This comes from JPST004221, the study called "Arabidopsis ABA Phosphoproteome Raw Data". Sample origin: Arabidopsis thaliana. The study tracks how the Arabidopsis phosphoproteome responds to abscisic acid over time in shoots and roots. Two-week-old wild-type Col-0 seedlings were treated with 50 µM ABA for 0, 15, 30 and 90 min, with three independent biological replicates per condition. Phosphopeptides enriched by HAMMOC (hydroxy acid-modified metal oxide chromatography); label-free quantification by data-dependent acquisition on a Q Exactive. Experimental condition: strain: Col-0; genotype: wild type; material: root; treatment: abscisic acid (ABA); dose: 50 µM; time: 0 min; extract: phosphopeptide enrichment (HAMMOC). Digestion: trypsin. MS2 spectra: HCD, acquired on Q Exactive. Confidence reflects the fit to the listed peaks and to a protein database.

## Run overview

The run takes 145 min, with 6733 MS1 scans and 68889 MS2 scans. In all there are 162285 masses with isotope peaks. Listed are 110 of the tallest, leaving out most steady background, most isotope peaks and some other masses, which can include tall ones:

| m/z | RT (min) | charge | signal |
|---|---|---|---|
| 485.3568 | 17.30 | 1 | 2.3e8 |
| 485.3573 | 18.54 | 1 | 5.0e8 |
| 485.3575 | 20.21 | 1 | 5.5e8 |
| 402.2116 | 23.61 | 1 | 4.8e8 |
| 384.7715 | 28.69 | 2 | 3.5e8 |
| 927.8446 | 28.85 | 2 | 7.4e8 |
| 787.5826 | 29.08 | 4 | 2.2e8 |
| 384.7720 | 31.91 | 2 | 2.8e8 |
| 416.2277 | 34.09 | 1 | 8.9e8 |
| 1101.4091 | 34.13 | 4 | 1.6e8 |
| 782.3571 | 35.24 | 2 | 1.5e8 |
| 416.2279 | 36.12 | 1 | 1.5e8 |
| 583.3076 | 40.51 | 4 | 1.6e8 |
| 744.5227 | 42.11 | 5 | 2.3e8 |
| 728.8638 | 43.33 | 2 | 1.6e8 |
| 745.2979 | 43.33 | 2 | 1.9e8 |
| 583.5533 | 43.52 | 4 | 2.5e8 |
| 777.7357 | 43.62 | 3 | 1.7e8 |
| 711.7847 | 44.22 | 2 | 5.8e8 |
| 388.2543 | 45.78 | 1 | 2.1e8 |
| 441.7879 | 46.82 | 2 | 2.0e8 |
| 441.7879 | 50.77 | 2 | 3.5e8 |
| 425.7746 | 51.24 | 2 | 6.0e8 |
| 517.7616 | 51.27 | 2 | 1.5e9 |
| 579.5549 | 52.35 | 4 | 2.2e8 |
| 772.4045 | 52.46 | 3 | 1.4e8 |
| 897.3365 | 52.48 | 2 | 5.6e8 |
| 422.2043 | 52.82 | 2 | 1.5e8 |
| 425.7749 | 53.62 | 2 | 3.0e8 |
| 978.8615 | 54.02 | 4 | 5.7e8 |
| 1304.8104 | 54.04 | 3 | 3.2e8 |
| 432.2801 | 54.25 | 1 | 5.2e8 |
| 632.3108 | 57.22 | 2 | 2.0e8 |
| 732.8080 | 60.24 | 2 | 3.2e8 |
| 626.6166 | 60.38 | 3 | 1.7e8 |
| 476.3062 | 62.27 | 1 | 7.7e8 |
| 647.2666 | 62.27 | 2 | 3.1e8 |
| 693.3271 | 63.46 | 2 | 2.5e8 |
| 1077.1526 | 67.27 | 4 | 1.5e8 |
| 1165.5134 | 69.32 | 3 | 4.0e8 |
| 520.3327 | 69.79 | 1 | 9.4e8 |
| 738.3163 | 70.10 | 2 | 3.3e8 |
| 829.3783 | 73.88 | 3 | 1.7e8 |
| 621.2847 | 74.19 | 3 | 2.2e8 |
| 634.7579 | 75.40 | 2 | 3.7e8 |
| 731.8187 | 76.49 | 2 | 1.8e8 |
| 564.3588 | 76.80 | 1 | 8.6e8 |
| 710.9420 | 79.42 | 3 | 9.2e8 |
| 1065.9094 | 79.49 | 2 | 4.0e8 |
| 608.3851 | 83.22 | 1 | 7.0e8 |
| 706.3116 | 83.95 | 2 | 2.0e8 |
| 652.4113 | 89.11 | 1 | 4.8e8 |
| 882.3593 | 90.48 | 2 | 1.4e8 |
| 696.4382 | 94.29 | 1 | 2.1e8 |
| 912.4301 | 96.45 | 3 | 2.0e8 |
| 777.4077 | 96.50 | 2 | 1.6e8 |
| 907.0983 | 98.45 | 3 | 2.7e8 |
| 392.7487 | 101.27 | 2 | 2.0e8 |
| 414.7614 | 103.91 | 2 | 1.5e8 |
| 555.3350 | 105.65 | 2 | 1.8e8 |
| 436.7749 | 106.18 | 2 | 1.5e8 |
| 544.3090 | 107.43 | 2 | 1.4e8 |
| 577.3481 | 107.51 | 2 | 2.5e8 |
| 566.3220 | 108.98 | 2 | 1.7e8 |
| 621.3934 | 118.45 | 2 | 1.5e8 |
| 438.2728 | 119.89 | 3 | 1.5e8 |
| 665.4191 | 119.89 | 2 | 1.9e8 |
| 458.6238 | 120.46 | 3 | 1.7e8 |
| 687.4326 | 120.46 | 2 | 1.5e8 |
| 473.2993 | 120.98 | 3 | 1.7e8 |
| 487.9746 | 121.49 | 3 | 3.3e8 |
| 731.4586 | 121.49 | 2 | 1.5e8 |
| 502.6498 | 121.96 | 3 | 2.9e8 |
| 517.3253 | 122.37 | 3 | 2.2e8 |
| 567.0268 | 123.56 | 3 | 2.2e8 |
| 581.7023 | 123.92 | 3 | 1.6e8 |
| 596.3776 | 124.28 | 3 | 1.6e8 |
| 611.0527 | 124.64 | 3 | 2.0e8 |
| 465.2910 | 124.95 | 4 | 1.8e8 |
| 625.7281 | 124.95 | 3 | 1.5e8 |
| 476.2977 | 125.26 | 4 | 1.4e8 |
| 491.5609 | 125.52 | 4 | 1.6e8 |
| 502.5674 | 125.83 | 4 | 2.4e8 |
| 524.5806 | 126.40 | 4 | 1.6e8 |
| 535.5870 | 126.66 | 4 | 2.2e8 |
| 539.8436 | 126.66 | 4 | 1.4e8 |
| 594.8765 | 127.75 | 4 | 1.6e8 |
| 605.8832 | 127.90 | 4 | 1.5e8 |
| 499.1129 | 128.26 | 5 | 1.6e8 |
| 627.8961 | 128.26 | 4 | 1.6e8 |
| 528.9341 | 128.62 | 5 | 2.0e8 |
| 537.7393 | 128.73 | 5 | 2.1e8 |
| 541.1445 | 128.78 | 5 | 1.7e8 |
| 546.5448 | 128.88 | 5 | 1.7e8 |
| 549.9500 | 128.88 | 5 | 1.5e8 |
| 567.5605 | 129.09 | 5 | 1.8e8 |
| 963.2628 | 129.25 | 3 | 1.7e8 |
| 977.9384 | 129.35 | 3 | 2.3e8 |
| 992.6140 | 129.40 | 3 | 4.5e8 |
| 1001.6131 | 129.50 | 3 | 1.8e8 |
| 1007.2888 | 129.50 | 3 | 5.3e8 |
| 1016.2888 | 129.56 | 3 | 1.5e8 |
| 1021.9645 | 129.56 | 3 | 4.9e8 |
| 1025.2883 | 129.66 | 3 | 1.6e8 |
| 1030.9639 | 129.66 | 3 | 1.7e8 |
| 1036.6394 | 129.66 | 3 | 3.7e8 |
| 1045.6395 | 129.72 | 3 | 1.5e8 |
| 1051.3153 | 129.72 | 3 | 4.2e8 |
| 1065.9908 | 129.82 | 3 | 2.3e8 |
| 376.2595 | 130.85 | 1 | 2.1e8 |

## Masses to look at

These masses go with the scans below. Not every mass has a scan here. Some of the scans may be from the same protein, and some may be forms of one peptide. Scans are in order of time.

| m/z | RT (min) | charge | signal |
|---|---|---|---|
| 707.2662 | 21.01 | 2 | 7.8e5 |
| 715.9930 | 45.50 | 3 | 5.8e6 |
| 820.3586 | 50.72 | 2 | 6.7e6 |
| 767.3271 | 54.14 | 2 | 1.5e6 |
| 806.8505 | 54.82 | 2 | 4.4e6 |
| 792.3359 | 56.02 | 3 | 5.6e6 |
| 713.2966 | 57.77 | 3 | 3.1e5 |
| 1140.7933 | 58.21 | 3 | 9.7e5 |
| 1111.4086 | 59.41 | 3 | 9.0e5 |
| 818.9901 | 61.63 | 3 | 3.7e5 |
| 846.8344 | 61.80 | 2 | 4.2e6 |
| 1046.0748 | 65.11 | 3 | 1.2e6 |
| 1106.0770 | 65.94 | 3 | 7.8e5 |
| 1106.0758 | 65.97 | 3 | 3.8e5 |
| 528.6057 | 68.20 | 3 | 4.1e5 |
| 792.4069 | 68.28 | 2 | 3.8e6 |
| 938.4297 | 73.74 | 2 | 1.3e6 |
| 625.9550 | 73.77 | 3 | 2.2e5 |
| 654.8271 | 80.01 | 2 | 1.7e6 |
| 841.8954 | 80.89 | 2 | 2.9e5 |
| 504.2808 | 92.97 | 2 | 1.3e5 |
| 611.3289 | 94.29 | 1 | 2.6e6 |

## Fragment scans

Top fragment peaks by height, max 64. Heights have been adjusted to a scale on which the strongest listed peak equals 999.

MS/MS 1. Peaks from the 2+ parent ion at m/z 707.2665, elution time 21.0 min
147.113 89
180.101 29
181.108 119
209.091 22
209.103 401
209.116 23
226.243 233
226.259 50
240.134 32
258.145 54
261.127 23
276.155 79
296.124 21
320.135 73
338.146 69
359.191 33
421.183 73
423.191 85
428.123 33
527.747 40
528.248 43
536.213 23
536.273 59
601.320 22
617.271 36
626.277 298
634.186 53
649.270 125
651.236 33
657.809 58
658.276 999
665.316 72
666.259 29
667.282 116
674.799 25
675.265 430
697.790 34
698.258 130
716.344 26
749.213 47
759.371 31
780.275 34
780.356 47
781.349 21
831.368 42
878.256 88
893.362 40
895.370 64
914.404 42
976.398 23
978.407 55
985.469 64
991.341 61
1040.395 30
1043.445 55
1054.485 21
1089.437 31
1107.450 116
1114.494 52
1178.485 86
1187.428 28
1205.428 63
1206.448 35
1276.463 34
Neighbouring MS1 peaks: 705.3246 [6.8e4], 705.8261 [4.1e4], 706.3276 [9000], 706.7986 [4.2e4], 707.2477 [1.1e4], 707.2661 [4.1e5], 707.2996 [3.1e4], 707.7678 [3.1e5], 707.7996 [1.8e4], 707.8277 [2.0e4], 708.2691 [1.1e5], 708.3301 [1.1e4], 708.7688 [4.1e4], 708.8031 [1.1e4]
Plausible peptides: {"HAET[Phospho]DDELM[Oxidation]EK": "99%"}
Matched peaks:
y1 147.113
a2 181.108
b2 209.103
y2-H2O 258.145
internal LM[Oxidation] 261.127
y2 276.155
b3-H2O 320.135
b3 338.146
y3-CH4SO 359.191
b4-H3PO4 421.183
y3 423.191
b5-H3PO4 536.213
y4 536.273
y5-CH4SO 601.320
b5 634.186
b6-H3PO4 651.236
prec-H3PO4++ 658.276
y5 665.316
prec-CH4SO++ 675.265
prec-H2O++ 698.258
y6-CH4SO 716.344
b6 749.213
b7-H3PO4 780.275
y7-CH4SO 831.368
b7 878.256
b8-H3PO4 893.362
y7 895.370
y8-H3PO4 978.407
b8 991.341
b9-H3PO4 1040.395
y9-H3PO4 1107.450
y10-H3PO4 1178.485
y9 1205.428
y10 1276.463

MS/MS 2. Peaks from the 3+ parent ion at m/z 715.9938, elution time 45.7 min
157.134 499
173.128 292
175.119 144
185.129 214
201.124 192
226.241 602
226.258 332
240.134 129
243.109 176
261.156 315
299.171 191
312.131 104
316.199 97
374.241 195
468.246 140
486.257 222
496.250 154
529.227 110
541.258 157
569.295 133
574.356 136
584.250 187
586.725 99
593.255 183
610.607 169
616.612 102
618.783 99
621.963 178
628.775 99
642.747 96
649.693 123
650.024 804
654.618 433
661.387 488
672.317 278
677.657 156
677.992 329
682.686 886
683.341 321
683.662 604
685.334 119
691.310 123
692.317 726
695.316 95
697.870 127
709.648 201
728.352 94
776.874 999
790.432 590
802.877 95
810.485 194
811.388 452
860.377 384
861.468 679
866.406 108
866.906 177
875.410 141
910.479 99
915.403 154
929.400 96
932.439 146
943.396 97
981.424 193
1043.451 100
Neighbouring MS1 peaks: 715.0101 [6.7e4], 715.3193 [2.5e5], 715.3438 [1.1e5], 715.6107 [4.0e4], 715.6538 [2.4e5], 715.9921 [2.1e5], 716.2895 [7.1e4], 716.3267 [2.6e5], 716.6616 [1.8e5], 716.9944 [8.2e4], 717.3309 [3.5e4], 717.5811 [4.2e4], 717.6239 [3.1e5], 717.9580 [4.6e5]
Plausible peptides: {"ALNQS[Phospho]PSSSSSSLKPC[Carbamidomethyl]PYR": "90%"}
Matched peaks:
a2 157.134
y1 175.119
b2 185.129
b3 299.171
b5-H3PO4 496.250
y17+++ 654.618
y5 692.317
y13++ 728.352
y14++ 776.874
y15-H3PO4++ 811.388
y15++ 860.377
y16-H3PO4++ 875.410
y16-H2O++ 915.403
y17-H3PO4++ 932.439
y17++ 981.424

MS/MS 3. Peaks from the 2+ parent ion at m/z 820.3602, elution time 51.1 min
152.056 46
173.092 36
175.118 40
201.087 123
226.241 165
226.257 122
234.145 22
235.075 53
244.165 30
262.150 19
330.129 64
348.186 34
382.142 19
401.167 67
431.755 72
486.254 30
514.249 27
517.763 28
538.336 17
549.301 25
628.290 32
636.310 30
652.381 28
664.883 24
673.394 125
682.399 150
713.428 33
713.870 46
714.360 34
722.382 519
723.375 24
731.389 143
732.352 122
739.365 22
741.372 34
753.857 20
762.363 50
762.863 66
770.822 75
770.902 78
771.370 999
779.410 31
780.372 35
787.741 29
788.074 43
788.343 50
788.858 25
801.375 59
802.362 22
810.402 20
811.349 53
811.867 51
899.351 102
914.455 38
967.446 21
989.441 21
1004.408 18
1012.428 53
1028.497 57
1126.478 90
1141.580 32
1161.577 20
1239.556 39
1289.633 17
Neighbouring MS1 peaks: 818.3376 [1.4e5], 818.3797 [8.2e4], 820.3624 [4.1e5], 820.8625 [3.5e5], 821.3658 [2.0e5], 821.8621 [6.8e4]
Plausible peptides: {"AEEALNIS[Phospho]PSAENSK": "90%"}
Matched peaks:
a2 173.092
b2 201.087
y2 234.145
b3 330.129
y3 348.186
b4 401.167
a5 486.254
b5 514.249
b6 628.290
b7-H2O 723.375
y7 732.352
b7 741.372
prec-H3PO4++ 771.370
y8-H3PO4 801.375
b8-H3PO4 810.402
prec-H2O++ 811.349
y8 899.351
y9-H3PO4 914.455
y9 1012.428
y10-H3PO4 1028.497
y10 1126.478
y11-H3PO4 1141.580
y11 1239.556

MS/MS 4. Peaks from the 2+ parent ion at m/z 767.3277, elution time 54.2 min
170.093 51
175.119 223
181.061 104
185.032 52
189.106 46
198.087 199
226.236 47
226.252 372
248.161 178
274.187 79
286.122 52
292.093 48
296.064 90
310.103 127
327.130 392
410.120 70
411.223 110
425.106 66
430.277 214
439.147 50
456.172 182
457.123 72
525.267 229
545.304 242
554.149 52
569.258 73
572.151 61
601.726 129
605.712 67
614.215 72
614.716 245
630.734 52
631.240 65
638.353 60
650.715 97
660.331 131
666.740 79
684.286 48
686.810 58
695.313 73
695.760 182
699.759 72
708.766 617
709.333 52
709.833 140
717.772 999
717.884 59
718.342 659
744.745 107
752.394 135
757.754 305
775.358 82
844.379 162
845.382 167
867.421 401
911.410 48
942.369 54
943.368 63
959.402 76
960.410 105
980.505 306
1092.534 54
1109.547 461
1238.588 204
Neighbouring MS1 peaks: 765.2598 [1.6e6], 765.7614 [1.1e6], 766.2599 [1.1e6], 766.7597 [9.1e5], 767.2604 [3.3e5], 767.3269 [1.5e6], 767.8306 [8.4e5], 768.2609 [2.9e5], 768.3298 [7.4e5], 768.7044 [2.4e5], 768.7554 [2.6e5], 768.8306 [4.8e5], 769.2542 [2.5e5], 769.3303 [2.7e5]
Plausible peptides: {"S[Phospho]QEELDNINYTK": "99%"}
Matched peaks:
b2-H3PO4 198.087
y2 248.161
b2 296.064
b3-H3PO4 327.130
y3 411.223
b3 425.106
b4-H3PO4 456.172
y4 525.267
b4 554.149
b5-H3PO4 569.258
y5 638.353
b6-H3PO4 684.286
prec-H3PO4++ 718.342
y6 752.394
y7 867.421
b8-H3PO4 911.410
y8 980.505
y9 1109.547
y10 1238.588

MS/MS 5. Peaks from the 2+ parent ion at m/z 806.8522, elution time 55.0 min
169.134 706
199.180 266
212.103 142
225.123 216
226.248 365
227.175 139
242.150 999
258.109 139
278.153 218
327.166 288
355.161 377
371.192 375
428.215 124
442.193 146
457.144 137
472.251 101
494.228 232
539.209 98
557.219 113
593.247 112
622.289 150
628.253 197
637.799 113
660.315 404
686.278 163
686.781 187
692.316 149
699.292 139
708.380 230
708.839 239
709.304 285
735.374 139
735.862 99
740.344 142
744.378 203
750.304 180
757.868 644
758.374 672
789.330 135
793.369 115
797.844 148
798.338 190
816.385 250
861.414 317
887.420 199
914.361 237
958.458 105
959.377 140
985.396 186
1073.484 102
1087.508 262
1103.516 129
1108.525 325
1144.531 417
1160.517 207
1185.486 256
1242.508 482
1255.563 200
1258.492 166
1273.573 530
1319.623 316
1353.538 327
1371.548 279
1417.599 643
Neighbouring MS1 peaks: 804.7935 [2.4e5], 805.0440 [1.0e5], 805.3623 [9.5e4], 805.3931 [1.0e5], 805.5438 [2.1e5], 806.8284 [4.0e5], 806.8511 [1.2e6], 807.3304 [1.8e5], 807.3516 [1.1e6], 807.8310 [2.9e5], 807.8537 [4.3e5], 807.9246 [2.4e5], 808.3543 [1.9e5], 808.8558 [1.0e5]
Plausible peptides: {"IQEGPEGS[Phospho]LQSEMK": "99%"}
Matched peaks:
b2-NH3 225.123
b2 242.150
internal QE 258.109
y2 278.153
b3 371.192
b4 428.215
y4 494.228
y10++ 593.247
y5 622.289
y12++ 686.278
y12++ 13C 686.781
y6 735.374
y13++ 750.304
prec-H3PO4++ 757.868
prec-H3PO4++ 13C 758.374
prec-H2O++ 797.844
prec-NH3++ 798.338
y8-H3PO4 861.414
y10-H3PO4 1087.508
b11-H3PO4 1108.525
y11-H3PO4 1144.531
y10 1185.486
y11 1242.508
y12-H3PO4 1273.573
y12-H2O 1353.538
y12 1371.548

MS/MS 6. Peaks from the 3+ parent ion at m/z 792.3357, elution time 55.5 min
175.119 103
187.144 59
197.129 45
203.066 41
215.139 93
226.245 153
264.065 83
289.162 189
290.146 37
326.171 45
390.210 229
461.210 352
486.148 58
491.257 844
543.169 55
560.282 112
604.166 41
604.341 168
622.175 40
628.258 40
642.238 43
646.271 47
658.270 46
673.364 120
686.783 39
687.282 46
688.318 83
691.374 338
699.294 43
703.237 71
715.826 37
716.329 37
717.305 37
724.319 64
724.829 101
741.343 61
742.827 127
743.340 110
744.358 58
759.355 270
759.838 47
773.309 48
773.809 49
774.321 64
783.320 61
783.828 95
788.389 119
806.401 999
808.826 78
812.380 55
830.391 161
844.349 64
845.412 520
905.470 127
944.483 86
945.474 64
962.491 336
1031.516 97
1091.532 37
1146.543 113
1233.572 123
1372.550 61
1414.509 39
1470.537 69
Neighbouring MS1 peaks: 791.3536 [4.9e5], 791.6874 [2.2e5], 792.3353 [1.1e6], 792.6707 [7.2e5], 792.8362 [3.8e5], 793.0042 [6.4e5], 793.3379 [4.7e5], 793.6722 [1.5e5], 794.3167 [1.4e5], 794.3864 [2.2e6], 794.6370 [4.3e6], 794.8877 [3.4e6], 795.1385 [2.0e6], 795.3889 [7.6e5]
Plausible peptides: {"ITESEQAAGDS[Phospho]DEGVDSITTGGR": "99%"}
Matched peaks:
y1 175.119
a2 187.144
b2-H2O 197.129
internal DS 203.066
b2 215.139
y3 289.162
b3-H2O 326.171
y4 390.210
y5 491.257
y6 604.341
y7-H2O 673.364
y13++ 687.282
b6 688.318
y7 691.374
y15-H3PO4++ 724.319
b7-H2O 741.343
b7 759.355
y16-H3PO4++ 759.838
y15++ 773.309
y15++ 13C 773.809
y8-H2O 788.389
y8 806.401
y16++ 808.826
b8-H2O 812.380
b8 830.391
y17++ 844.349
y9 905.470
y10-H2O 944.483
y10 962.491
y11 1091.532
b14-H3PO4 1372.550
b14 1470.537

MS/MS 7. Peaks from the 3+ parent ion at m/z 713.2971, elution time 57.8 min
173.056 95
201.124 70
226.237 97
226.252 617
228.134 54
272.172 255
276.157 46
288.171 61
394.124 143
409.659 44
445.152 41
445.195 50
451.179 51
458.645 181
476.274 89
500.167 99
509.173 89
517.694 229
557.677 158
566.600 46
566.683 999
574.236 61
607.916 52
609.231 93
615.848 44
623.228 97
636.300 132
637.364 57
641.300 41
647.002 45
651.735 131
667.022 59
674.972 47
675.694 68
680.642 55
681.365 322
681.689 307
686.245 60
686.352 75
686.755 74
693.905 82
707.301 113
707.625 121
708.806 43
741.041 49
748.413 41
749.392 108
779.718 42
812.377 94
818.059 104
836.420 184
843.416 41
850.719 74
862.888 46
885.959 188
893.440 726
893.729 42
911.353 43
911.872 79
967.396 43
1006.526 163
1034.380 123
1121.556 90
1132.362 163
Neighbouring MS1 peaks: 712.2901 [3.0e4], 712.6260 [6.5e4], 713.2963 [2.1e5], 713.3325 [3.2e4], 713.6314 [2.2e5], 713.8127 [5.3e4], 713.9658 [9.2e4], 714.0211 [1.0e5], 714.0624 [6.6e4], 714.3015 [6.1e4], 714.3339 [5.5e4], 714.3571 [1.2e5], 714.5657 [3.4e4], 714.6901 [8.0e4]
Plausible peptides: {"HS[Phospho]THEDETDIGSLC[Carbamidomethyl]SIEK": "75%", "HST[Phospho]HEDETDIGSLC[Carbamidomethyl]SIEK": "20%"}
Matched peaks under the best match:
internal SL 201.124
y2 276.157
b6++ 394.124
b7-H3PO4++ 409.659
b4-H3PO4 445.195
b7++ 458.645
y4 476.274
b8-H2O++ 500.167
b8++ 509.173
b9-H3PO4++ 517.694
b9-H2O++ 557.677
b9++ 566.683
b5-H3PO4 574.236
b10++ 623.228
y5 636.300
b11++ 651.735
prec-H3PO4+++ 680.642
b12-H2O++ 686.245
prec-H2O+++ 707.301
prec-NH3+++ 707.625
y6 749.392
y7 836.420
y8 893.440
y9 1006.526
b9-H3PO4 1034.380
y10 1121.556
b9 1132.362

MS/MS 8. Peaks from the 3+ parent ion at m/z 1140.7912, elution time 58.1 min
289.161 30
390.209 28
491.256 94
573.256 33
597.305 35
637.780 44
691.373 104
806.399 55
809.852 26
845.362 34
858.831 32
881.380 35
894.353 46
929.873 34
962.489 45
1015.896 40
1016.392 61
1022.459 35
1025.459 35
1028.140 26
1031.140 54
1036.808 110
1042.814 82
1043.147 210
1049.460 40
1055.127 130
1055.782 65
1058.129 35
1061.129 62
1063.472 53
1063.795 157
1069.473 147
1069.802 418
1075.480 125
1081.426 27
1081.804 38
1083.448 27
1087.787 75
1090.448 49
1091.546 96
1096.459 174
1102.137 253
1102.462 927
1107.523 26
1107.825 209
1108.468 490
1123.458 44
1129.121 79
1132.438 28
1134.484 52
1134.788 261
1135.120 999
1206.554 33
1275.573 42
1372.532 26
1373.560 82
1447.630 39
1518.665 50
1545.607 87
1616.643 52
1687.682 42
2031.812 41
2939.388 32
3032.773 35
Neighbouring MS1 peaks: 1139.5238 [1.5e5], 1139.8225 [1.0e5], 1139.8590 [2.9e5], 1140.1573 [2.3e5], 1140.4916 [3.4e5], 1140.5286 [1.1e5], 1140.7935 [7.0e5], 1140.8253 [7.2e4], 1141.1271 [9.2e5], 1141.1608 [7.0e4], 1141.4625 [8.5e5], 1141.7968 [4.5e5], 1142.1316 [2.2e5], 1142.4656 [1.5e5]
Plausible peptides: {"QREQT[Phospho]S[Phospho]RITESEQAAGDS[Phospho]DEGVDSITTGGR": "35%", "QREQTS[Phospho]RIT[Phospho]ESEQAAGDS[Phospho]DEGVDSITTGGR": "25%", "QREQT[Phospho]SRIT[Phospho]ESEQAAGDS[Phospho]DEGVDSITTGGR": "10%", "QREQTS[Phospho]RITES[Phospho]EQAAGDS[Phospho]DEGVDSITTGGR": "10%", "another sequence or form": "20%"}
Matched peaks under the best match:
y3 289.161
y4 390.209
y5 491.256
y7 691.373
y8 806.399
b13-NH3++ 858.831
b14-NH3++ 894.353
b15-NH3++ 929.873
y10 962.489
b17-NH3++ 1015.896
b17-NH3++ 13C 1016.392
prec-H2O+++ 1134.788
prec-NH3+++ 1135.120
y12 1206.554
y13-H3PO4 1275.573
b10-NH3 1372.532
y13 1373.560
y15-H3PO4 1447.630
y16-H3PO4 1518.665
y15 1545.607
y16 1616.643
y17 1687.682
y20 2031.812

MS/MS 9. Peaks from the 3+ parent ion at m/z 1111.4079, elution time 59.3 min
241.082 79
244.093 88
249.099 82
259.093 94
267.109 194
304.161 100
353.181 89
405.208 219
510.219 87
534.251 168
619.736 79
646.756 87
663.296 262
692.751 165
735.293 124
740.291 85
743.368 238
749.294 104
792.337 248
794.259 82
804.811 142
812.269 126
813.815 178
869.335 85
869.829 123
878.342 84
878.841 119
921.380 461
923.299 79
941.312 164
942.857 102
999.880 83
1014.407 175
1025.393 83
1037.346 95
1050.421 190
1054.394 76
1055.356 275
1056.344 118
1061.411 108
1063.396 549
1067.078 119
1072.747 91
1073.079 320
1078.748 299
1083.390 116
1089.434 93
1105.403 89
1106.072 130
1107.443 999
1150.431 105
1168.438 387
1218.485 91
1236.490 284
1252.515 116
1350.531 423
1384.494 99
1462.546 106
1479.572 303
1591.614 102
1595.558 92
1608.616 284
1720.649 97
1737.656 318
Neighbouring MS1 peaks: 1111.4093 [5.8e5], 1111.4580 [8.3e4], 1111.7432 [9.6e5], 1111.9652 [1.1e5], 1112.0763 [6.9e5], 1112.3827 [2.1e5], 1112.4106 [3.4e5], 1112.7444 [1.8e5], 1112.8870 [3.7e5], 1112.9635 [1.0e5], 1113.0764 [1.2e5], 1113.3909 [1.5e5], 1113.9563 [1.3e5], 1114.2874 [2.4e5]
Plausible peptides: {"EHGEEDDENIS[Phospho]M[Oxidation]IEEENEGEEEEETER": "99%"}
Matched peaks:
internal EE-H2O 241.082
internal EN 244.093
b2-H2O 249.099
internal EE 259.093
b2 267.109
y2 304.161
y3 405.208
y4 534.251
y5 663.296
b12-H3PO4++ 692.751
y12++ 740.291
b13-H3PO4++ 749.294
y6 792.337
b7-H2O 794.259
y13++ 804.811
b7 812.269
b14-H3PO4++ 813.815
y14++ 869.335
y14++ 13C 869.829
b15-H3PO4++ 878.342
b15-H3PO4++ 13C 878.841
y7 921.380
b8-H2O 923.299
b8 941.312
b16-H3PO4++ 942.857
b17-H3PO4++ 999.880
b9-H2O 1037.346
y8 1050.421
b9 1055.356
prec-H3PO4+++ 1078.748
y9-H2O 1089.434
prec-H2O+++ 1105.403
y9 1107.443
b10-H2O 1150.431
b10 1168.438
y10-H2O 1218.485
y10 1236.490
y11 1350.531
b12-H3PO4 1384.494
y12-NH3 1462.546
y12 1479.572
b13 1595.558
y13 1608.616
y14 1737.656

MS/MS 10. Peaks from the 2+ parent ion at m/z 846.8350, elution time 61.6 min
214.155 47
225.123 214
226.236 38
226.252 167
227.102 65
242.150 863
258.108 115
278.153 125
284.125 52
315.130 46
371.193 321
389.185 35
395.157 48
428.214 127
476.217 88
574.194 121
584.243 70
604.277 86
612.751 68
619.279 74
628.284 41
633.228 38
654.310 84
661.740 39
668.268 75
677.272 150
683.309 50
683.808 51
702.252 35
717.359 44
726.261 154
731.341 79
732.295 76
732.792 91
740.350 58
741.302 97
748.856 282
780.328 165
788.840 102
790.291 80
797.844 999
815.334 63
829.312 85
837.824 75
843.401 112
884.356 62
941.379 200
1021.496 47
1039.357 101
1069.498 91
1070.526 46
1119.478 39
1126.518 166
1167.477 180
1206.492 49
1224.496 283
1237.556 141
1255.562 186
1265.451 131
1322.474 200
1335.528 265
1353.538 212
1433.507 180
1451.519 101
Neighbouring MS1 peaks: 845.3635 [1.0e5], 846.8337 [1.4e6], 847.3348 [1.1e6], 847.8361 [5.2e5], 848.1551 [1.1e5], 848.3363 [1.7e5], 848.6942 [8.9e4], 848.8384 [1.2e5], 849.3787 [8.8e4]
Relative to scan 5, this peptide measures about 79.97 Da heavier. The peaks in common include that scan's b2, b3, b4 and y2. Moved by the same mass, divided by the ion's charge: scan 5's y4 to 574.194, y5 to 702.252, y6 to 815.334, y10 to 1265.451, y10++ to 633.228.
Plausible peptides: {"IQEGPEGS[Phospho]LQS[Phospho]EMK": "99%"}
Matched peaks:
a2 214.155
b2-NH3 225.123
internal PE 227.102
b2 242.150
internal QE 258.108
y2 278.153
internal EGP 284.125
internal QEG 315.130
b3 371.193
y3-H2O 389.185
b4 428.214
y4-H3PO4 476.217
y4 574.194
y10-H3PO4++ 584.243
y5-H3PO4 604.277
y11-H3PO4++ 612.751
y10++ 633.228
b6 654.310
y11++ 661.740
y12-H3PO4++ 677.272
y5 702.252
y6-H3PO4 717.359
y12++ 726.261
y13-H3PO4++ 741.302
y13++ 790.291
prec-H3PO4++ 797.844
y6 815.334
prec-H2O++ 837.824
y7-H3PO4 884.356
y8-H3PO4 941.379
b10-H3PO4 1021.496
y8 1039.357
b10 1119.478
y10-H3PO4 1167.477
y11-H3PO4 1224.496
y10 1265.451
y11 1322.474
y12-H3PO4 1353.538
y12-H2O 1433.507
y12 1451.519

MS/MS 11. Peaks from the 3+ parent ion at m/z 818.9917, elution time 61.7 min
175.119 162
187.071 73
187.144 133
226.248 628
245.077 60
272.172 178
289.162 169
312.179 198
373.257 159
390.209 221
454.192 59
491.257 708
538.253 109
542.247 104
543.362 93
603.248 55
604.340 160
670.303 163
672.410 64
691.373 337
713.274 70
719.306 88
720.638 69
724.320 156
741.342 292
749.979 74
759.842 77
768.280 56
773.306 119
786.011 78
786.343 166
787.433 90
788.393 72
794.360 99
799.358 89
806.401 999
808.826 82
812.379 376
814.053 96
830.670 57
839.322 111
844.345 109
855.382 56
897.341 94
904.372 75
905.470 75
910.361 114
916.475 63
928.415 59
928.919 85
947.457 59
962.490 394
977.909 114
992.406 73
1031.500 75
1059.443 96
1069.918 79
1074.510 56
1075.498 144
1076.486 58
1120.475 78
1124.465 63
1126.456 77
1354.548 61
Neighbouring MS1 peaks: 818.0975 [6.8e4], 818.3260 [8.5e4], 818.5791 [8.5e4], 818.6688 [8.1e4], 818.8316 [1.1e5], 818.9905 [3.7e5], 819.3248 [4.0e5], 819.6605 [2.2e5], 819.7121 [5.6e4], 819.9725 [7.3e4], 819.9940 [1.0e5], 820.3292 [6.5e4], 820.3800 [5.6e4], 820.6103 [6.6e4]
Against scan 6, this peptide measures about 79.97 Da heavier. Recurring here: scan 6's y6, y7, y8, y9, y10, y15++, y16++ and y17++. Moved by the same mass: scan 6's b6 to 768.280, b7 to 839.322, b8 to 910.361.
Plausible peptides: {"ITES[Phospho]EQAAGDS[Phospho]DEGVDSITTGGR": "65%", "IT[Phospho]ESEQAAGDS[Phospho]DEGVDSITTGGR": "30%"}
Matched peaks under the best match:
y1 175.119
internal EG 187.071
a2 187.144
internal DE 245.077
y3 289.162
y4 390.209
y5 491.257
b5-H3PO4 542.247
y6 604.340
b6-H3PO4 670.303
y7 691.373
y15-H3PO4++ 724.320
b7-H3PO4 741.342
y16-H3PO4++ 759.842
b6 768.280
y15++ 773.306
y8-H2O 788.393
y8 806.401
y16++ 808.826
b8-H3PO4 812.379
b7 839.322
y17++ 844.345
y9 905.470
b8 910.361
y10 962.490
y11-NH3 1074.510

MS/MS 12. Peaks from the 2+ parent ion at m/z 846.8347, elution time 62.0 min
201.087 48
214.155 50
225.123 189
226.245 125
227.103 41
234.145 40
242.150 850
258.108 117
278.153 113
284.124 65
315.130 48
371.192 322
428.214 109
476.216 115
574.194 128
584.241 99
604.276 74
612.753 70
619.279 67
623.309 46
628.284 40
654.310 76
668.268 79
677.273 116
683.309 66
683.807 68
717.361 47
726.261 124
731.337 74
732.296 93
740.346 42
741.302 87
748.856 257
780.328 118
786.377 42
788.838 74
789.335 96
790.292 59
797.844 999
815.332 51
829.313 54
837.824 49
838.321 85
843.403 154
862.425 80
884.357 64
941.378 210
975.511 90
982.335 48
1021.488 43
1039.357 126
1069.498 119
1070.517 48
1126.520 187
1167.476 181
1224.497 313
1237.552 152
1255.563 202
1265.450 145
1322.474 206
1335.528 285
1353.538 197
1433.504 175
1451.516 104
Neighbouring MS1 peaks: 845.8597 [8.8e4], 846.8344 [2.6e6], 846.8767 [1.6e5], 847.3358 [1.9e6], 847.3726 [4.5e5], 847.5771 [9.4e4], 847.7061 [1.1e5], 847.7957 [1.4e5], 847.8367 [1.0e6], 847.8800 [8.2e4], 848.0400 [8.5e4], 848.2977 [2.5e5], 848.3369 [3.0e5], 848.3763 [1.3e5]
The same precursor as scan 10 and at about the same time. Shared peaks include scan 10's y4, y6, y8, y10, y11, y12, y12++ and y13++.
Plausible peptides: {"IQEGPEGS[Phospho]LQS[Phospho]EMK": "99%"}
Matched peaks:
a2 214.155
b2-NH3 225.123
internal PE 227.103
b2 242.150
internal QE 258.108
y2 278.153
internal EGP 284.124
internal QEG 315.130
b3 371.192
b4 428.214
y4-H3PO4 476.216
y4 574.194
y10-H3PO4++ 584.241
y5-H3PO4 604.276
y11-H3PO4++ 612.753
b6 654.310
y12-H3PO4++ 677.273
y6-H3PO4 717.361
y12++ 726.261
y13-H3PO4++ 741.302
y13++ 790.292
prec-H3PO4++ 797.844
y6 815.332
prec-H2O++ 837.824
prec-NH3++ 838.321
y7-H3PO4 884.357
y8-H3PO4 941.378
y7 982.335
b10-H3PO4 1021.488
y8 1039.357
y10-H3PO4 1167.476
y11-H3PO4 1224.497
y10 1265.450
y11 1322.474
y12-H3PO4 1353.538
y12-H2O 1433.504
y12 1451.516

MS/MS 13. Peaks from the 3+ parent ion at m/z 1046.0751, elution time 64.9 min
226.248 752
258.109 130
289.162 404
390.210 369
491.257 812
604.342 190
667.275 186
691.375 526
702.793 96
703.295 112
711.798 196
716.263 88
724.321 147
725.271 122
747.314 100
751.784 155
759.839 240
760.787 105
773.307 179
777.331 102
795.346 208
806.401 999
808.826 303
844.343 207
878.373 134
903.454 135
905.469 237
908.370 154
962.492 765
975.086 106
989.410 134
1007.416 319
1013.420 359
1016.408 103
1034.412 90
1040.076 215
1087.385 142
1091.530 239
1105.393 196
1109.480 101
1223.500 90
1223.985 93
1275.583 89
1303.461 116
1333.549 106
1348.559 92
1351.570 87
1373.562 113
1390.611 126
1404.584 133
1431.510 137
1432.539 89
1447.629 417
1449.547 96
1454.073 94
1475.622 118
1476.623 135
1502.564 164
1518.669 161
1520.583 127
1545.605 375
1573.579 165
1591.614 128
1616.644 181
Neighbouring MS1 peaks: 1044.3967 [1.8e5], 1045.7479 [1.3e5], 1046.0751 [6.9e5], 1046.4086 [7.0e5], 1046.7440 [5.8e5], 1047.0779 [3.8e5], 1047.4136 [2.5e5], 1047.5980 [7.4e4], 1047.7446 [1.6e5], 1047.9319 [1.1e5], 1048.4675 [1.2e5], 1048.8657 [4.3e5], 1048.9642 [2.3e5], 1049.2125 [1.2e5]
Relative to scan 6, this peptide measures about 761.22 Da heavier. The peaks in common include that scan's y7, y8, y9, y10, y11, y15++, y16++ and y17++. Moved by the same mass: scan 6's b8 to 1591.614 (b13 here).
Plausible peptides: {"EQT[Phospho]S[Phospho]RITESEQAAGDS[Phospho]DEGVDSITTGGR": "70%", "EQTS[Phospho]RIT[Phospho]ESEQAAGDS[Phospho]DEGVDSITTGGR": "20%", "EQT[Phospho]SRIT[Phospho]ESEQAAGDS[Phospho]DEGVDSITTGGR": "10%"}
Matched peaks under the best match:
b2 258.109
y3 289.162
y4 390.210
y5 491.257
y6 604.342
y7 691.375
b12-H3PO4++ 711.798
b11-H2O++ 716.263
y15-H3PO4++ 724.321
b11++ 725.271
b13-H3PO4++ 747.314
b12-H2O++ 751.784
y16-H3PO4++ 759.839
b12++ 760.787
y15++ 773.307
b6-H3PO4 777.331
y8 806.401
y16++ 808.826
y17++ 844.343
b7-H3PO4 878.373
y9 905.469
y18++ 908.370
y10 962.492
b8-H3PO4 1007.416
prec-H3PO4+++ 1013.420
y20++ 1016.408
prec-H2O+++ 1040.076
b8-H2O 1087.385
y11 1091.530
b8 1105.393
b10-H3PO4 1223.500
y13-H3PO4 1275.583
b10-H2O 1303.461
y13 1373.562
y14-H3PO4 1390.611
b11-H2O 1431.510
y15-H3PO4 1447.629
b12-H2O 1502.564
y16-H3PO4 1518.669
y15 1545.605
b13 1591.614
y16 1616.644

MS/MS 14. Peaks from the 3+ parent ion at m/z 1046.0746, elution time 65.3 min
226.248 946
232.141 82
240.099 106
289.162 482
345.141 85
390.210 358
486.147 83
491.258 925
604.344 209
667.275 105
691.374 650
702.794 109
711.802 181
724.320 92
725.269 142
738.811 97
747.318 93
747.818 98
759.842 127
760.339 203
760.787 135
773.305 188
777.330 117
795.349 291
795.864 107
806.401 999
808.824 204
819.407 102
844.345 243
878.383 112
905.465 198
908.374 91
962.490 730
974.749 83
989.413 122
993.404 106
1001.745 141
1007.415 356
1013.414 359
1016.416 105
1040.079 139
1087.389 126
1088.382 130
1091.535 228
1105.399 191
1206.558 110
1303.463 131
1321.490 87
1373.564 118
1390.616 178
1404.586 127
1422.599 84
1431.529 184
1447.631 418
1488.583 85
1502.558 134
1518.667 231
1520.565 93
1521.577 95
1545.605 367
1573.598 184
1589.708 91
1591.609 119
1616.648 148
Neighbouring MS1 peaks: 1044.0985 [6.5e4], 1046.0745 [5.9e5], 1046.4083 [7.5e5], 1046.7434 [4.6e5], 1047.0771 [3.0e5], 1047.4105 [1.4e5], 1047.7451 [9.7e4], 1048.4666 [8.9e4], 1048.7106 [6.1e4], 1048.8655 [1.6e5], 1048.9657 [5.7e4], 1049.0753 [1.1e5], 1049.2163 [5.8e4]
Against scan 6, the neutral mass is about 761.22 Da heavier. Recurring here: scan 6's y7, y8, y9, y10, y11, y15++, y16++ and y17++. Moved by the same mass: scan 6's b7 to 1520.565 (b12 here), b8 to 1591.609 (b13 here).
Plausible peptides: {"EQT[Phospho]S[Phospho]RITESEQAAGDS[Phospho]DEGVDSITTGGR": "70%", "EQTS[Phospho]RIT[Phospho]ESEQAAGDS[Phospho]DEGVDSITTGGR": "20%", "EQT[Phospho]SRIT[Phospho]ESEQAAGDS[Phospho]DEGVDSITTGGR": "5%"}
Matched peaks under the best match:
y2 232.141
b2-H2O 240.099
y3 289.162
internal SEQ 345.141
y4 390.210
y5 491.258
y6 604.344
y7 691.374
b12-H3PO4++ 711.802
y15-H3PO4++ 724.320
b11++ 725.269
b13-H3PO4++ 747.318
b13-H3PO4++ 13C 747.818
y16-H3PO4++ 759.842
y16-H3PO4++ 13C 760.339
b12++ 760.787
y15++ 773.305
b6-H3PO4 777.330
y17-H3PO4++ 795.349
y8 806.401
y16++ 808.824
y17++ 844.345
b7-H3PO4 878.383
y9 905.465
y18++ 908.374
y10 962.490
b8-H3PO4 1007.415
prec-H3PO4+++ 1013.414
y20++ 1016.416
prec-H2O+++ 1040.079
b8-H2O 1087.389
b8-NH3 1088.382
y11 1091.535
b8 1105.399
y12 1206.558
b10-H2O 1303.463
y13 1373.564
y14-H3PO4 1390.616
b12-H3PO4 1422.599
b11-H2O 1431.529
y15-H3PO4 1447.631
y14 1488.583
b12-H2O 1502.558
y16-H3PO4 1518.667
b12 1520.565
b12 13C 1521.577
y15 1545.605
b13-H2O 1573.598
y17-H3PO4 1589.708
b13 1591.609
y16 1616.648

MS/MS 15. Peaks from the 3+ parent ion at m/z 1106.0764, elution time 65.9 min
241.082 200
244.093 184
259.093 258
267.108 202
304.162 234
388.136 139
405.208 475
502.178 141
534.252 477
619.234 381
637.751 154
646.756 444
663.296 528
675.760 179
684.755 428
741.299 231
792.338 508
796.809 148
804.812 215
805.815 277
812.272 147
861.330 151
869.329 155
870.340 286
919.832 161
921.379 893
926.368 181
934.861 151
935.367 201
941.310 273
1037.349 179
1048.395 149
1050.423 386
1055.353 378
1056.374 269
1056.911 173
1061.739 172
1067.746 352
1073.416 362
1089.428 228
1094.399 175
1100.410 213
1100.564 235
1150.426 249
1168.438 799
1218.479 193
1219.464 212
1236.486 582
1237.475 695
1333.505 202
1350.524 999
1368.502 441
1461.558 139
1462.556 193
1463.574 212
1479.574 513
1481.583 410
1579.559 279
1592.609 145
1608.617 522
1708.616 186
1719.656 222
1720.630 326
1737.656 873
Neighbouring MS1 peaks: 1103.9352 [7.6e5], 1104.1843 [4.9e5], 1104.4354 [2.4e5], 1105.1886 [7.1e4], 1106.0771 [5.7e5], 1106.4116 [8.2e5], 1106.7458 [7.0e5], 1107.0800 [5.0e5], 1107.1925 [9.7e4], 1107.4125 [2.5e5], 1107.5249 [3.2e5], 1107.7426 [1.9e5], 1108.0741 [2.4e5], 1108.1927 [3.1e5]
Against scan 9, this peptide measures about 15.99 Da lighter. Shared peaks include scan 9's y8, y10, y11, y12, y13, y13++, y14 and y14++. Shifted by that mass: scan 9's b13 to 1579.559.
Plausible peptides: {"EHGEEDDENIS[Phospho]MIEEENEGEEEEETER": "99%"}
Matched peaks:
internal EE-H2O 241.082
internal EN 244.093
internal EE 259.093
b2 267.108
y2 304.162
internal EEE 388.136
y3 405.208
internal EEEN 502.178
y4 534.252
b11-H3PO4++ 619.234
y5 663.296
y11++ 675.760
b12-H3PO4++ 684.755
b13-H3PO4++ 741.299
y6 792.338
y13++ 804.812
b14-H3PO4++ 805.815
b7 812.272
y14++ 869.329
b15-H3PO4++ 870.340
y7 921.379
b16-H3PO4++ 934.861
b16-H3PO4++ 13C 935.367
b8 941.310
b9-H2O 1037.349
y8 1050.423
b9 1055.353
prec-H3PO4+++ 1073.416
y9-H2O 1089.428
prec-NH3+++ 1100.410
b10-H2O 1150.426
b10 1168.438
y10-H2O 1218.479
y10-NH3 1219.464
y10 1236.486
y11-NH3 1333.505
y11 1350.524
b12-H3PO4 1368.502
y12-H2O 1461.558
y12-NH3 1462.556
y12 1479.574
b13-H3PO4 1481.583
b13 1579.559
y13 1608.617
b14 1708.616
y14-H2O 1719.656
y14-NH3 1720.630
y14 1737.656

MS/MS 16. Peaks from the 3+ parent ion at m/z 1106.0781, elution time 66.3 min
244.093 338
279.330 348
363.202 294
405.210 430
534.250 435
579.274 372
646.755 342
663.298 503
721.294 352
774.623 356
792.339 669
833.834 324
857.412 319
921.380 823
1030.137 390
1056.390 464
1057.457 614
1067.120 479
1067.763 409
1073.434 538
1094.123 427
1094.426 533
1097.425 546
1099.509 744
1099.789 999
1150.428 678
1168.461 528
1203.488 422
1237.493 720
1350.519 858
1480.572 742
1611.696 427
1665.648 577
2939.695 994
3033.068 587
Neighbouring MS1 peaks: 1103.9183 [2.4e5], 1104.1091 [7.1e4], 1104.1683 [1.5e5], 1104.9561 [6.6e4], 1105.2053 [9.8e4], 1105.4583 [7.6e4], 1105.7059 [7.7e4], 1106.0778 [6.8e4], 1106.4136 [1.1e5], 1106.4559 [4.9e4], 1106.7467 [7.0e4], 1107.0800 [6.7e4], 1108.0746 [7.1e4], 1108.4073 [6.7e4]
Same precursor as scan 15 and at about the same time. Recurring here: scan 15's b10, y3, y4, y5, y6, y7 and y11.
Plausible peptides: {"EHGEEDDENIS[Phospho]MIEEENEGEEEEETER": "90%"}
Matched peaks:
y3 405.210
y4 534.250
y5 663.298
y6 792.339
y7 921.380
b18-H3PO4++ 1056.390
prec-H3PO4+++ 1073.434
b10-H2O 1150.428
b10 1168.461
y11 1350.519
y25-NH3 3033.068

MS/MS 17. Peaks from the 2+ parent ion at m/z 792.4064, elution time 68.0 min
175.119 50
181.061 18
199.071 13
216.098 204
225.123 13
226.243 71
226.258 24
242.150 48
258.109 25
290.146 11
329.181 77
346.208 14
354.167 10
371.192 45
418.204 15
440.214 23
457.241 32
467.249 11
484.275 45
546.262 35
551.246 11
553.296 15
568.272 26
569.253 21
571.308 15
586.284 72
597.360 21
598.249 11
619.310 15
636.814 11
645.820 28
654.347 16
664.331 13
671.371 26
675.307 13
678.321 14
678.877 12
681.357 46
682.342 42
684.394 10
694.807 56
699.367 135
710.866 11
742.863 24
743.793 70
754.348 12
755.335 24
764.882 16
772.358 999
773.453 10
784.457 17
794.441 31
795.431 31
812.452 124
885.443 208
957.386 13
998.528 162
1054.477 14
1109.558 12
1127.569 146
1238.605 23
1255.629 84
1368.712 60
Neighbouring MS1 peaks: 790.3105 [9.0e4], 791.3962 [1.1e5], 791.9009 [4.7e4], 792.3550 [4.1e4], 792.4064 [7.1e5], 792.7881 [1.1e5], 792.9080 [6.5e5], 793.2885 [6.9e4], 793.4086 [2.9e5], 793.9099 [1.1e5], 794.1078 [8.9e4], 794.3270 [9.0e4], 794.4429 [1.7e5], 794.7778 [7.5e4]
Plausible peptides: {"SQLQELIPEQQDR": "99%"}
Matched peaks:
y1 175.119
b2-NH3 199.071
b2 216.098
internal QL 242.150
internal QE 258.109
y2 290.146
b3 329.181
internal LQE 371.192
y3 418.204
b4-NH3 440.214
b4 457.241
internal LQEL 484.275
y4 546.262
b5-H2O 568.272
b5-NH3 569.253
b5 586.284
internal PEQQD 598.249
y10-H2O++ 619.310
a6 671.371
y5 675.307
b6-H2O 681.357
b6-NH3 682.342
b6 699.367
y6-H2O 754.348
y6-NH3 755.335
y6 772.358
a7 784.457
b7-H2O 794.441
b7-NH3 795.431
b7 812.452
y7 885.443
y8 998.528
y9-H2O 1109.558
y9 1127.569
y10-NH3 1238.605
y10 1255.629
y11 1368.712

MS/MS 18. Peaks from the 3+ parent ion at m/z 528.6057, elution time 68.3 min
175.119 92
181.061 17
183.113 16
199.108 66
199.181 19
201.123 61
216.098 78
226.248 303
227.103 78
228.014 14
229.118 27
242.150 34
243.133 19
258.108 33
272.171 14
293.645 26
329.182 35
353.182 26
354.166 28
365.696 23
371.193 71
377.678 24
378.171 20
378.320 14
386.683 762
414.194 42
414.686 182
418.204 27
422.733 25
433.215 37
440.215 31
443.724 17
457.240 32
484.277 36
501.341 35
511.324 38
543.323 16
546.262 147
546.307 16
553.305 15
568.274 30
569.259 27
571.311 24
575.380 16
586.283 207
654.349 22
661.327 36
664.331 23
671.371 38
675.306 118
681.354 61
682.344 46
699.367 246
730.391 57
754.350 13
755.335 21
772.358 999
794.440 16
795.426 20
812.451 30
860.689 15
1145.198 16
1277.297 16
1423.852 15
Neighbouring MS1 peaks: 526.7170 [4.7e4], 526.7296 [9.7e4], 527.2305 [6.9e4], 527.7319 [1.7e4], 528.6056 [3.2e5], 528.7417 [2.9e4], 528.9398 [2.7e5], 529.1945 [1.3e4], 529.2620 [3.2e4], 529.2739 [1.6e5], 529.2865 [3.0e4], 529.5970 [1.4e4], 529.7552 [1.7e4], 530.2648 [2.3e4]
The same neutral mass as scan 17, in a different charge state and at about the same time. The peaks in common include that scan's b5, b6, b7, y1, y3, y4, y5 and y6.
Plausible peptides: {"SQLQELIPEQQDR": "99%"}
Matched peaks:
y1 175.119
internal PE-CO 199.108
b2 216.098
internal PE 227.103
internal QL 242.150
internal EL 243.133
internal QE 258.108
b3 329.182
internal LQE-H2O 353.182
internal LQE 371.193
y6-H2O++ 377.678
y6-NH3++ 378.171
y6++ 386.683
y3 418.204
b4-NH3 440.215
b4 457.240
internal LQEL 484.277
y4 546.262
b5-H2O 568.274
b5-NH3 569.259
b5 586.283
a6 671.371
y5 675.306
b6-H2O 681.354
b6-NH3 682.344
b6 699.367
y6-H2O 754.350
y6-NH3 755.335
y6 772.358
b7-H2O 794.440
b7-NH3 795.426
b7 812.451

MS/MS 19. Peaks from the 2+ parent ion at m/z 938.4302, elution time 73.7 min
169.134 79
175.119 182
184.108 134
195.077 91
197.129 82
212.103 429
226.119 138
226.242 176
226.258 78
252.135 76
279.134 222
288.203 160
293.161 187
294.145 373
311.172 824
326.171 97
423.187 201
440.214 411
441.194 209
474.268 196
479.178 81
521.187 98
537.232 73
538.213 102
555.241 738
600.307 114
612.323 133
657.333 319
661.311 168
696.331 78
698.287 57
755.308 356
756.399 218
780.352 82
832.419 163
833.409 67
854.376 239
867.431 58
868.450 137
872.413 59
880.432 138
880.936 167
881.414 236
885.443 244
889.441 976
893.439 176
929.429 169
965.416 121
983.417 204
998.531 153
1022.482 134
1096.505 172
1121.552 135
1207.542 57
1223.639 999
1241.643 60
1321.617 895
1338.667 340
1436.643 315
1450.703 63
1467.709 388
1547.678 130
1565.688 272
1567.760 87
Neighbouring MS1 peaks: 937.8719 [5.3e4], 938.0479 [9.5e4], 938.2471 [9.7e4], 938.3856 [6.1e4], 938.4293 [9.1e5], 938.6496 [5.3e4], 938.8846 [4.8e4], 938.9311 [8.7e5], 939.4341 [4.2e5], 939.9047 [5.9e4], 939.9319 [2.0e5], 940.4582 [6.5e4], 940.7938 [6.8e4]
Plausible peptides: {"NPVEDPQLEVGGS[Phospho]GEIR": "99%"}
Matched peaks:
internal PV-CO 169.134
y1 175.119
a2 184.108
b2-NH3 195.077
internal PV 197.129
b2 212.103
internal PQ 226.119
y2 288.203
b3-H2O 293.161
b3-NH3 294.145
b3 311.172
internal PVE 326.171
b4-NH3 423.187
b4 440.214
y4 474.268
b5-H2O 537.232
b5-NH3 538.213
b5 555.241
y6-H3PO4 600.307
y12-H3PO4++ 612.323
y7-H3PO4 657.333
y12++ 661.311
y6 698.287
y7 755.308
y8-H3PO4 756.399
b7 780.352
y16-H3PO4++ 832.419
y8 854.376
y16++ 881.414
y9-H3PO4 885.443
prec-H3PO4++ 889.441
b8 893.439
prec-H2O++ 929.429
y9-H2O 965.416
y9 983.417
y10-H3PO4 998.531
b9 1022.482
y10 1096.505
b10 1121.552
y11-NH3 1207.542
y12-H3PO4 1223.639
y12 1321.617
y13-H3PO4 1338.667
y13 1436.643
y14-H3PO4 1467.709
y14-H2O 1547.678
y14 1565.688

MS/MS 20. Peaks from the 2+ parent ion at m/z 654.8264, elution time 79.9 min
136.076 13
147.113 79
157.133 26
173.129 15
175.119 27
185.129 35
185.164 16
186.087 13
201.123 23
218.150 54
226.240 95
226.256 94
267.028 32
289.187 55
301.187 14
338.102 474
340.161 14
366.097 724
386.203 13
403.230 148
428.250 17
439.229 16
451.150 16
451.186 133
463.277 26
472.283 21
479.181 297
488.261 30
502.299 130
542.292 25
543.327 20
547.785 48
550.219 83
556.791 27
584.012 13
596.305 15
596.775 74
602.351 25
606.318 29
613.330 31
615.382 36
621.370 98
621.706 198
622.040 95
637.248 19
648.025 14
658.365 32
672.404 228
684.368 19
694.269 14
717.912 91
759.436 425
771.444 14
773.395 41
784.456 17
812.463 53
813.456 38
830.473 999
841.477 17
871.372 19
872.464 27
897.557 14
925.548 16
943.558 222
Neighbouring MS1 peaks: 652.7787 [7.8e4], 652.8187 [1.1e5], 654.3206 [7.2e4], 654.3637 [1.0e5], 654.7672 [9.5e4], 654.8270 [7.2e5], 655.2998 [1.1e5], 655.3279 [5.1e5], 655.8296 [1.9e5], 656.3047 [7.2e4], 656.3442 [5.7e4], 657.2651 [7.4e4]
Plausible peptides: {"C[Trioxidation]DVIASGIVNAAK": "85%", "another sequence or form": "15%"}
Matched peaks:
y1 147.113
internal IA-CO 157.133
internal IA 185.129
internal NA 186.087
y2-NH3 201.123
y2 218.150
b2 267.028
y3 289.187
a3 338.102
b3 366.097
y4-NH3 386.203
y4 403.230
a4 451.186
y10-H2O++ 463.277
y10++ 472.283
b4 479.181
y5 502.299
b5 550.219
y6 615.382
b6 637.248
y7 672.404
b7 694.269
y8 759.436
y9-H2O 812.463
y9 830.473
y10-H2O 925.548
y10 943.558

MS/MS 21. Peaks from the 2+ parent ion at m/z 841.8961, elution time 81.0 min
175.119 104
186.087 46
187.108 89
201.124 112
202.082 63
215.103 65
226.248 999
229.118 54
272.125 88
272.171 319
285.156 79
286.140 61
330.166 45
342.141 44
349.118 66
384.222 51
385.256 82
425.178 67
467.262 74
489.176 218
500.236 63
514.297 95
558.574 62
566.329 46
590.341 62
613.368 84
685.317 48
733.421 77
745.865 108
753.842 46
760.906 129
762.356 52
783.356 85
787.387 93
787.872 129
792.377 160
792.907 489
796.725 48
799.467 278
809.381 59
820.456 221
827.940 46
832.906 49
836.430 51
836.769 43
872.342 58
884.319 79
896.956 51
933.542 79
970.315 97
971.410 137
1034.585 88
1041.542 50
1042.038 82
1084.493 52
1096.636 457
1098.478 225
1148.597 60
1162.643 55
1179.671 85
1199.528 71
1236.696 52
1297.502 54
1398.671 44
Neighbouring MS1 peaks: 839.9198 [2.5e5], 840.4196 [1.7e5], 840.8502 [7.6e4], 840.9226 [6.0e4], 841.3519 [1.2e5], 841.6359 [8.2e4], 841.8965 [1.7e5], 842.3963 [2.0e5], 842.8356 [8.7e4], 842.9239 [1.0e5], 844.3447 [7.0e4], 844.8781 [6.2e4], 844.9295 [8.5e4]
Plausible peptides: {"SGGM[Oxidation]GT[Phospho]PTVSVVEIPR": "99%"}
Matched peaks:
y1 175.119
b3 202.082
y2 272.171
b5-CH4SO 342.141
b4 349.118
y3 385.256
b6-H3PO4 489.176
y4 514.297
y11-H3PO4++ 590.341
y5 613.368
prec-H3PO4++ 792.907
y7 799.467
b9 884.319
y10 1096.636
y11-H3PO4 1179.671
y12-H3PO4 1236.696

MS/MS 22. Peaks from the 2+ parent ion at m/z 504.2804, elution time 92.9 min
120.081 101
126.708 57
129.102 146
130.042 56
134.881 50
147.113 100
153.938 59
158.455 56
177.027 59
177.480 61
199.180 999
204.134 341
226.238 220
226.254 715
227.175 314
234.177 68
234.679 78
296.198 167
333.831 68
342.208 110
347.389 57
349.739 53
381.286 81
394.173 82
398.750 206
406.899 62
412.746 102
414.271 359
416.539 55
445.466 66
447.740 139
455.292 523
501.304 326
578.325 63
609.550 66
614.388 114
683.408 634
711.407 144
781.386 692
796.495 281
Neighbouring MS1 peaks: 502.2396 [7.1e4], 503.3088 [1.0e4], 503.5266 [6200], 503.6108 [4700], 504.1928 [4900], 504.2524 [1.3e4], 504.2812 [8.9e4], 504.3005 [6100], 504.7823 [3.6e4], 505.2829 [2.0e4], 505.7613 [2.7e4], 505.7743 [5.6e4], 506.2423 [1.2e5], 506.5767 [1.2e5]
Plausible peptides: {"LLS[Phospho]ISPIGK": "99%"}
Matched peaks:
y1-H2O 129.102
y1 147.113
a2 199.180
y2 204.134
b2 227.175
b3-H3PO4 296.198
y7-H3PO4++ 342.208
b3 394.173
y8-H3PO4++ 398.750
y4 414.271
y8++ 447.740
prec-H3PO4++ 455.292
y5 501.304
y6 614.388
y7-H3PO4 683.408
y7 781.386
y8-H3PO4 796.495

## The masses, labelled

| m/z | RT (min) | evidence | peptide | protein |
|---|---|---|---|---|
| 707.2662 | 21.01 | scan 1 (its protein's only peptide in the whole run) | HAET[Phospho]DDELM[Oxidation]EK | hypothetical protein (A0A7G2EZI5) (rests on one peptide) |
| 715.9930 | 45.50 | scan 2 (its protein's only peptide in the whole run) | ALNQS[Phospho]PSSSSSSLKPC[Carbamidomethyl]PYR | hypothetical protein (A0A7G2ETY3) (rests on one peptide) |
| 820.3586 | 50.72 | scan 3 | AEEALNIS[Phospho]PSAENSK | CRWN3 |
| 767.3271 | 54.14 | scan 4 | S[Phospho]QEELDNINYTK | CRWN3 |
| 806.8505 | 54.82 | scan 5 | IQEGPEGS[Phospho]LQSEMK | CRWN3 |
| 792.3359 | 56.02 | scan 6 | ITESEQAAGDS[Phospho]DEGVDSITTGGR | CRWN3 |
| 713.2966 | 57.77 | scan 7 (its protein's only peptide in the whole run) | HS[Phospho]THEDETDIGSLC[Carbamidomethyl]SIEK (site uncertain) | ROPGAP2 (rests on one peptide) |
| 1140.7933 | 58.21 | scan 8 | QREQT[Phospho]S[Phospho]RITESEQAAGDS[Phospho]DEGVDSITTGGR (only a guess) | CRWN3, if the peptide is right |
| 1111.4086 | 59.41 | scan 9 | EHGEEDDENIS[Phospho]M[Oxidation]IEEENEGEEEEETER | CRWN3 |
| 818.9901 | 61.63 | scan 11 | ITES[Phospho]EQAAGDS[Phospho]DEGVDSITTGGR (site uncertain) | CRWN3 |
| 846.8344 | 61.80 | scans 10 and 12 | IQEGPEGS[Phospho]LQS[Phospho]EMK | CRWN3 |
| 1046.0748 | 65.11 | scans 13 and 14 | EQT[Phospho]S[Phospho]RITESEQAAGDS[Phospho]DEGVDSITTGGR (site uncertain) | CRWN3 |
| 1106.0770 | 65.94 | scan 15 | EHGEEDDENIS[Phospho]MIEEENEGEEEEETER | CRWN3 |
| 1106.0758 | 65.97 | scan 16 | EHGEEDDENIS[Phospho]MIEEENEGEEEEETER | CRWN3 |
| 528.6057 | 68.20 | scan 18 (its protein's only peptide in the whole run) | SQLQELIPEQQDR | CSY4 (rests on one peptide) |
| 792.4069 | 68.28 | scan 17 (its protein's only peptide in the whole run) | SQLQELIPEQQDR | CSY4 (rests on one peptide) |
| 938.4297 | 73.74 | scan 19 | NPVEDPQLEVGGS[Phospho]GEIR | CRWN3 |
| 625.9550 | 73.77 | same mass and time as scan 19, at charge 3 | NPVEDPQLEVGGS[Phospho]GEIR | CRWN3 |
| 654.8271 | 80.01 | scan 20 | C[Trioxidation]DVIASGIVNAAK | At2g20420 |
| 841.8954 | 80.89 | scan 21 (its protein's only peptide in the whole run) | SGGM[Oxidation]GT[Phospho]PTVSVVEIPR | At1g32360 (rests on one peptide) |
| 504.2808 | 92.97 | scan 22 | LLS[Phospho]ISPIGK | CRWN3 |
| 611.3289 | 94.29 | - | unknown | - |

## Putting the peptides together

- Scans 3, 4, 5, 6, 9, 10, 11, 12, 13, 14, 15, 16, 19 and 22: 8 peptides of Protein CROWDED NUCLEI 3 (CRWN3, Q9CA42). These scans cover residues 636-647, 757-771, 783-791, 836-849, 895-922 and 1025-1068 of its 1085 residues. Scan 8 may belong here too.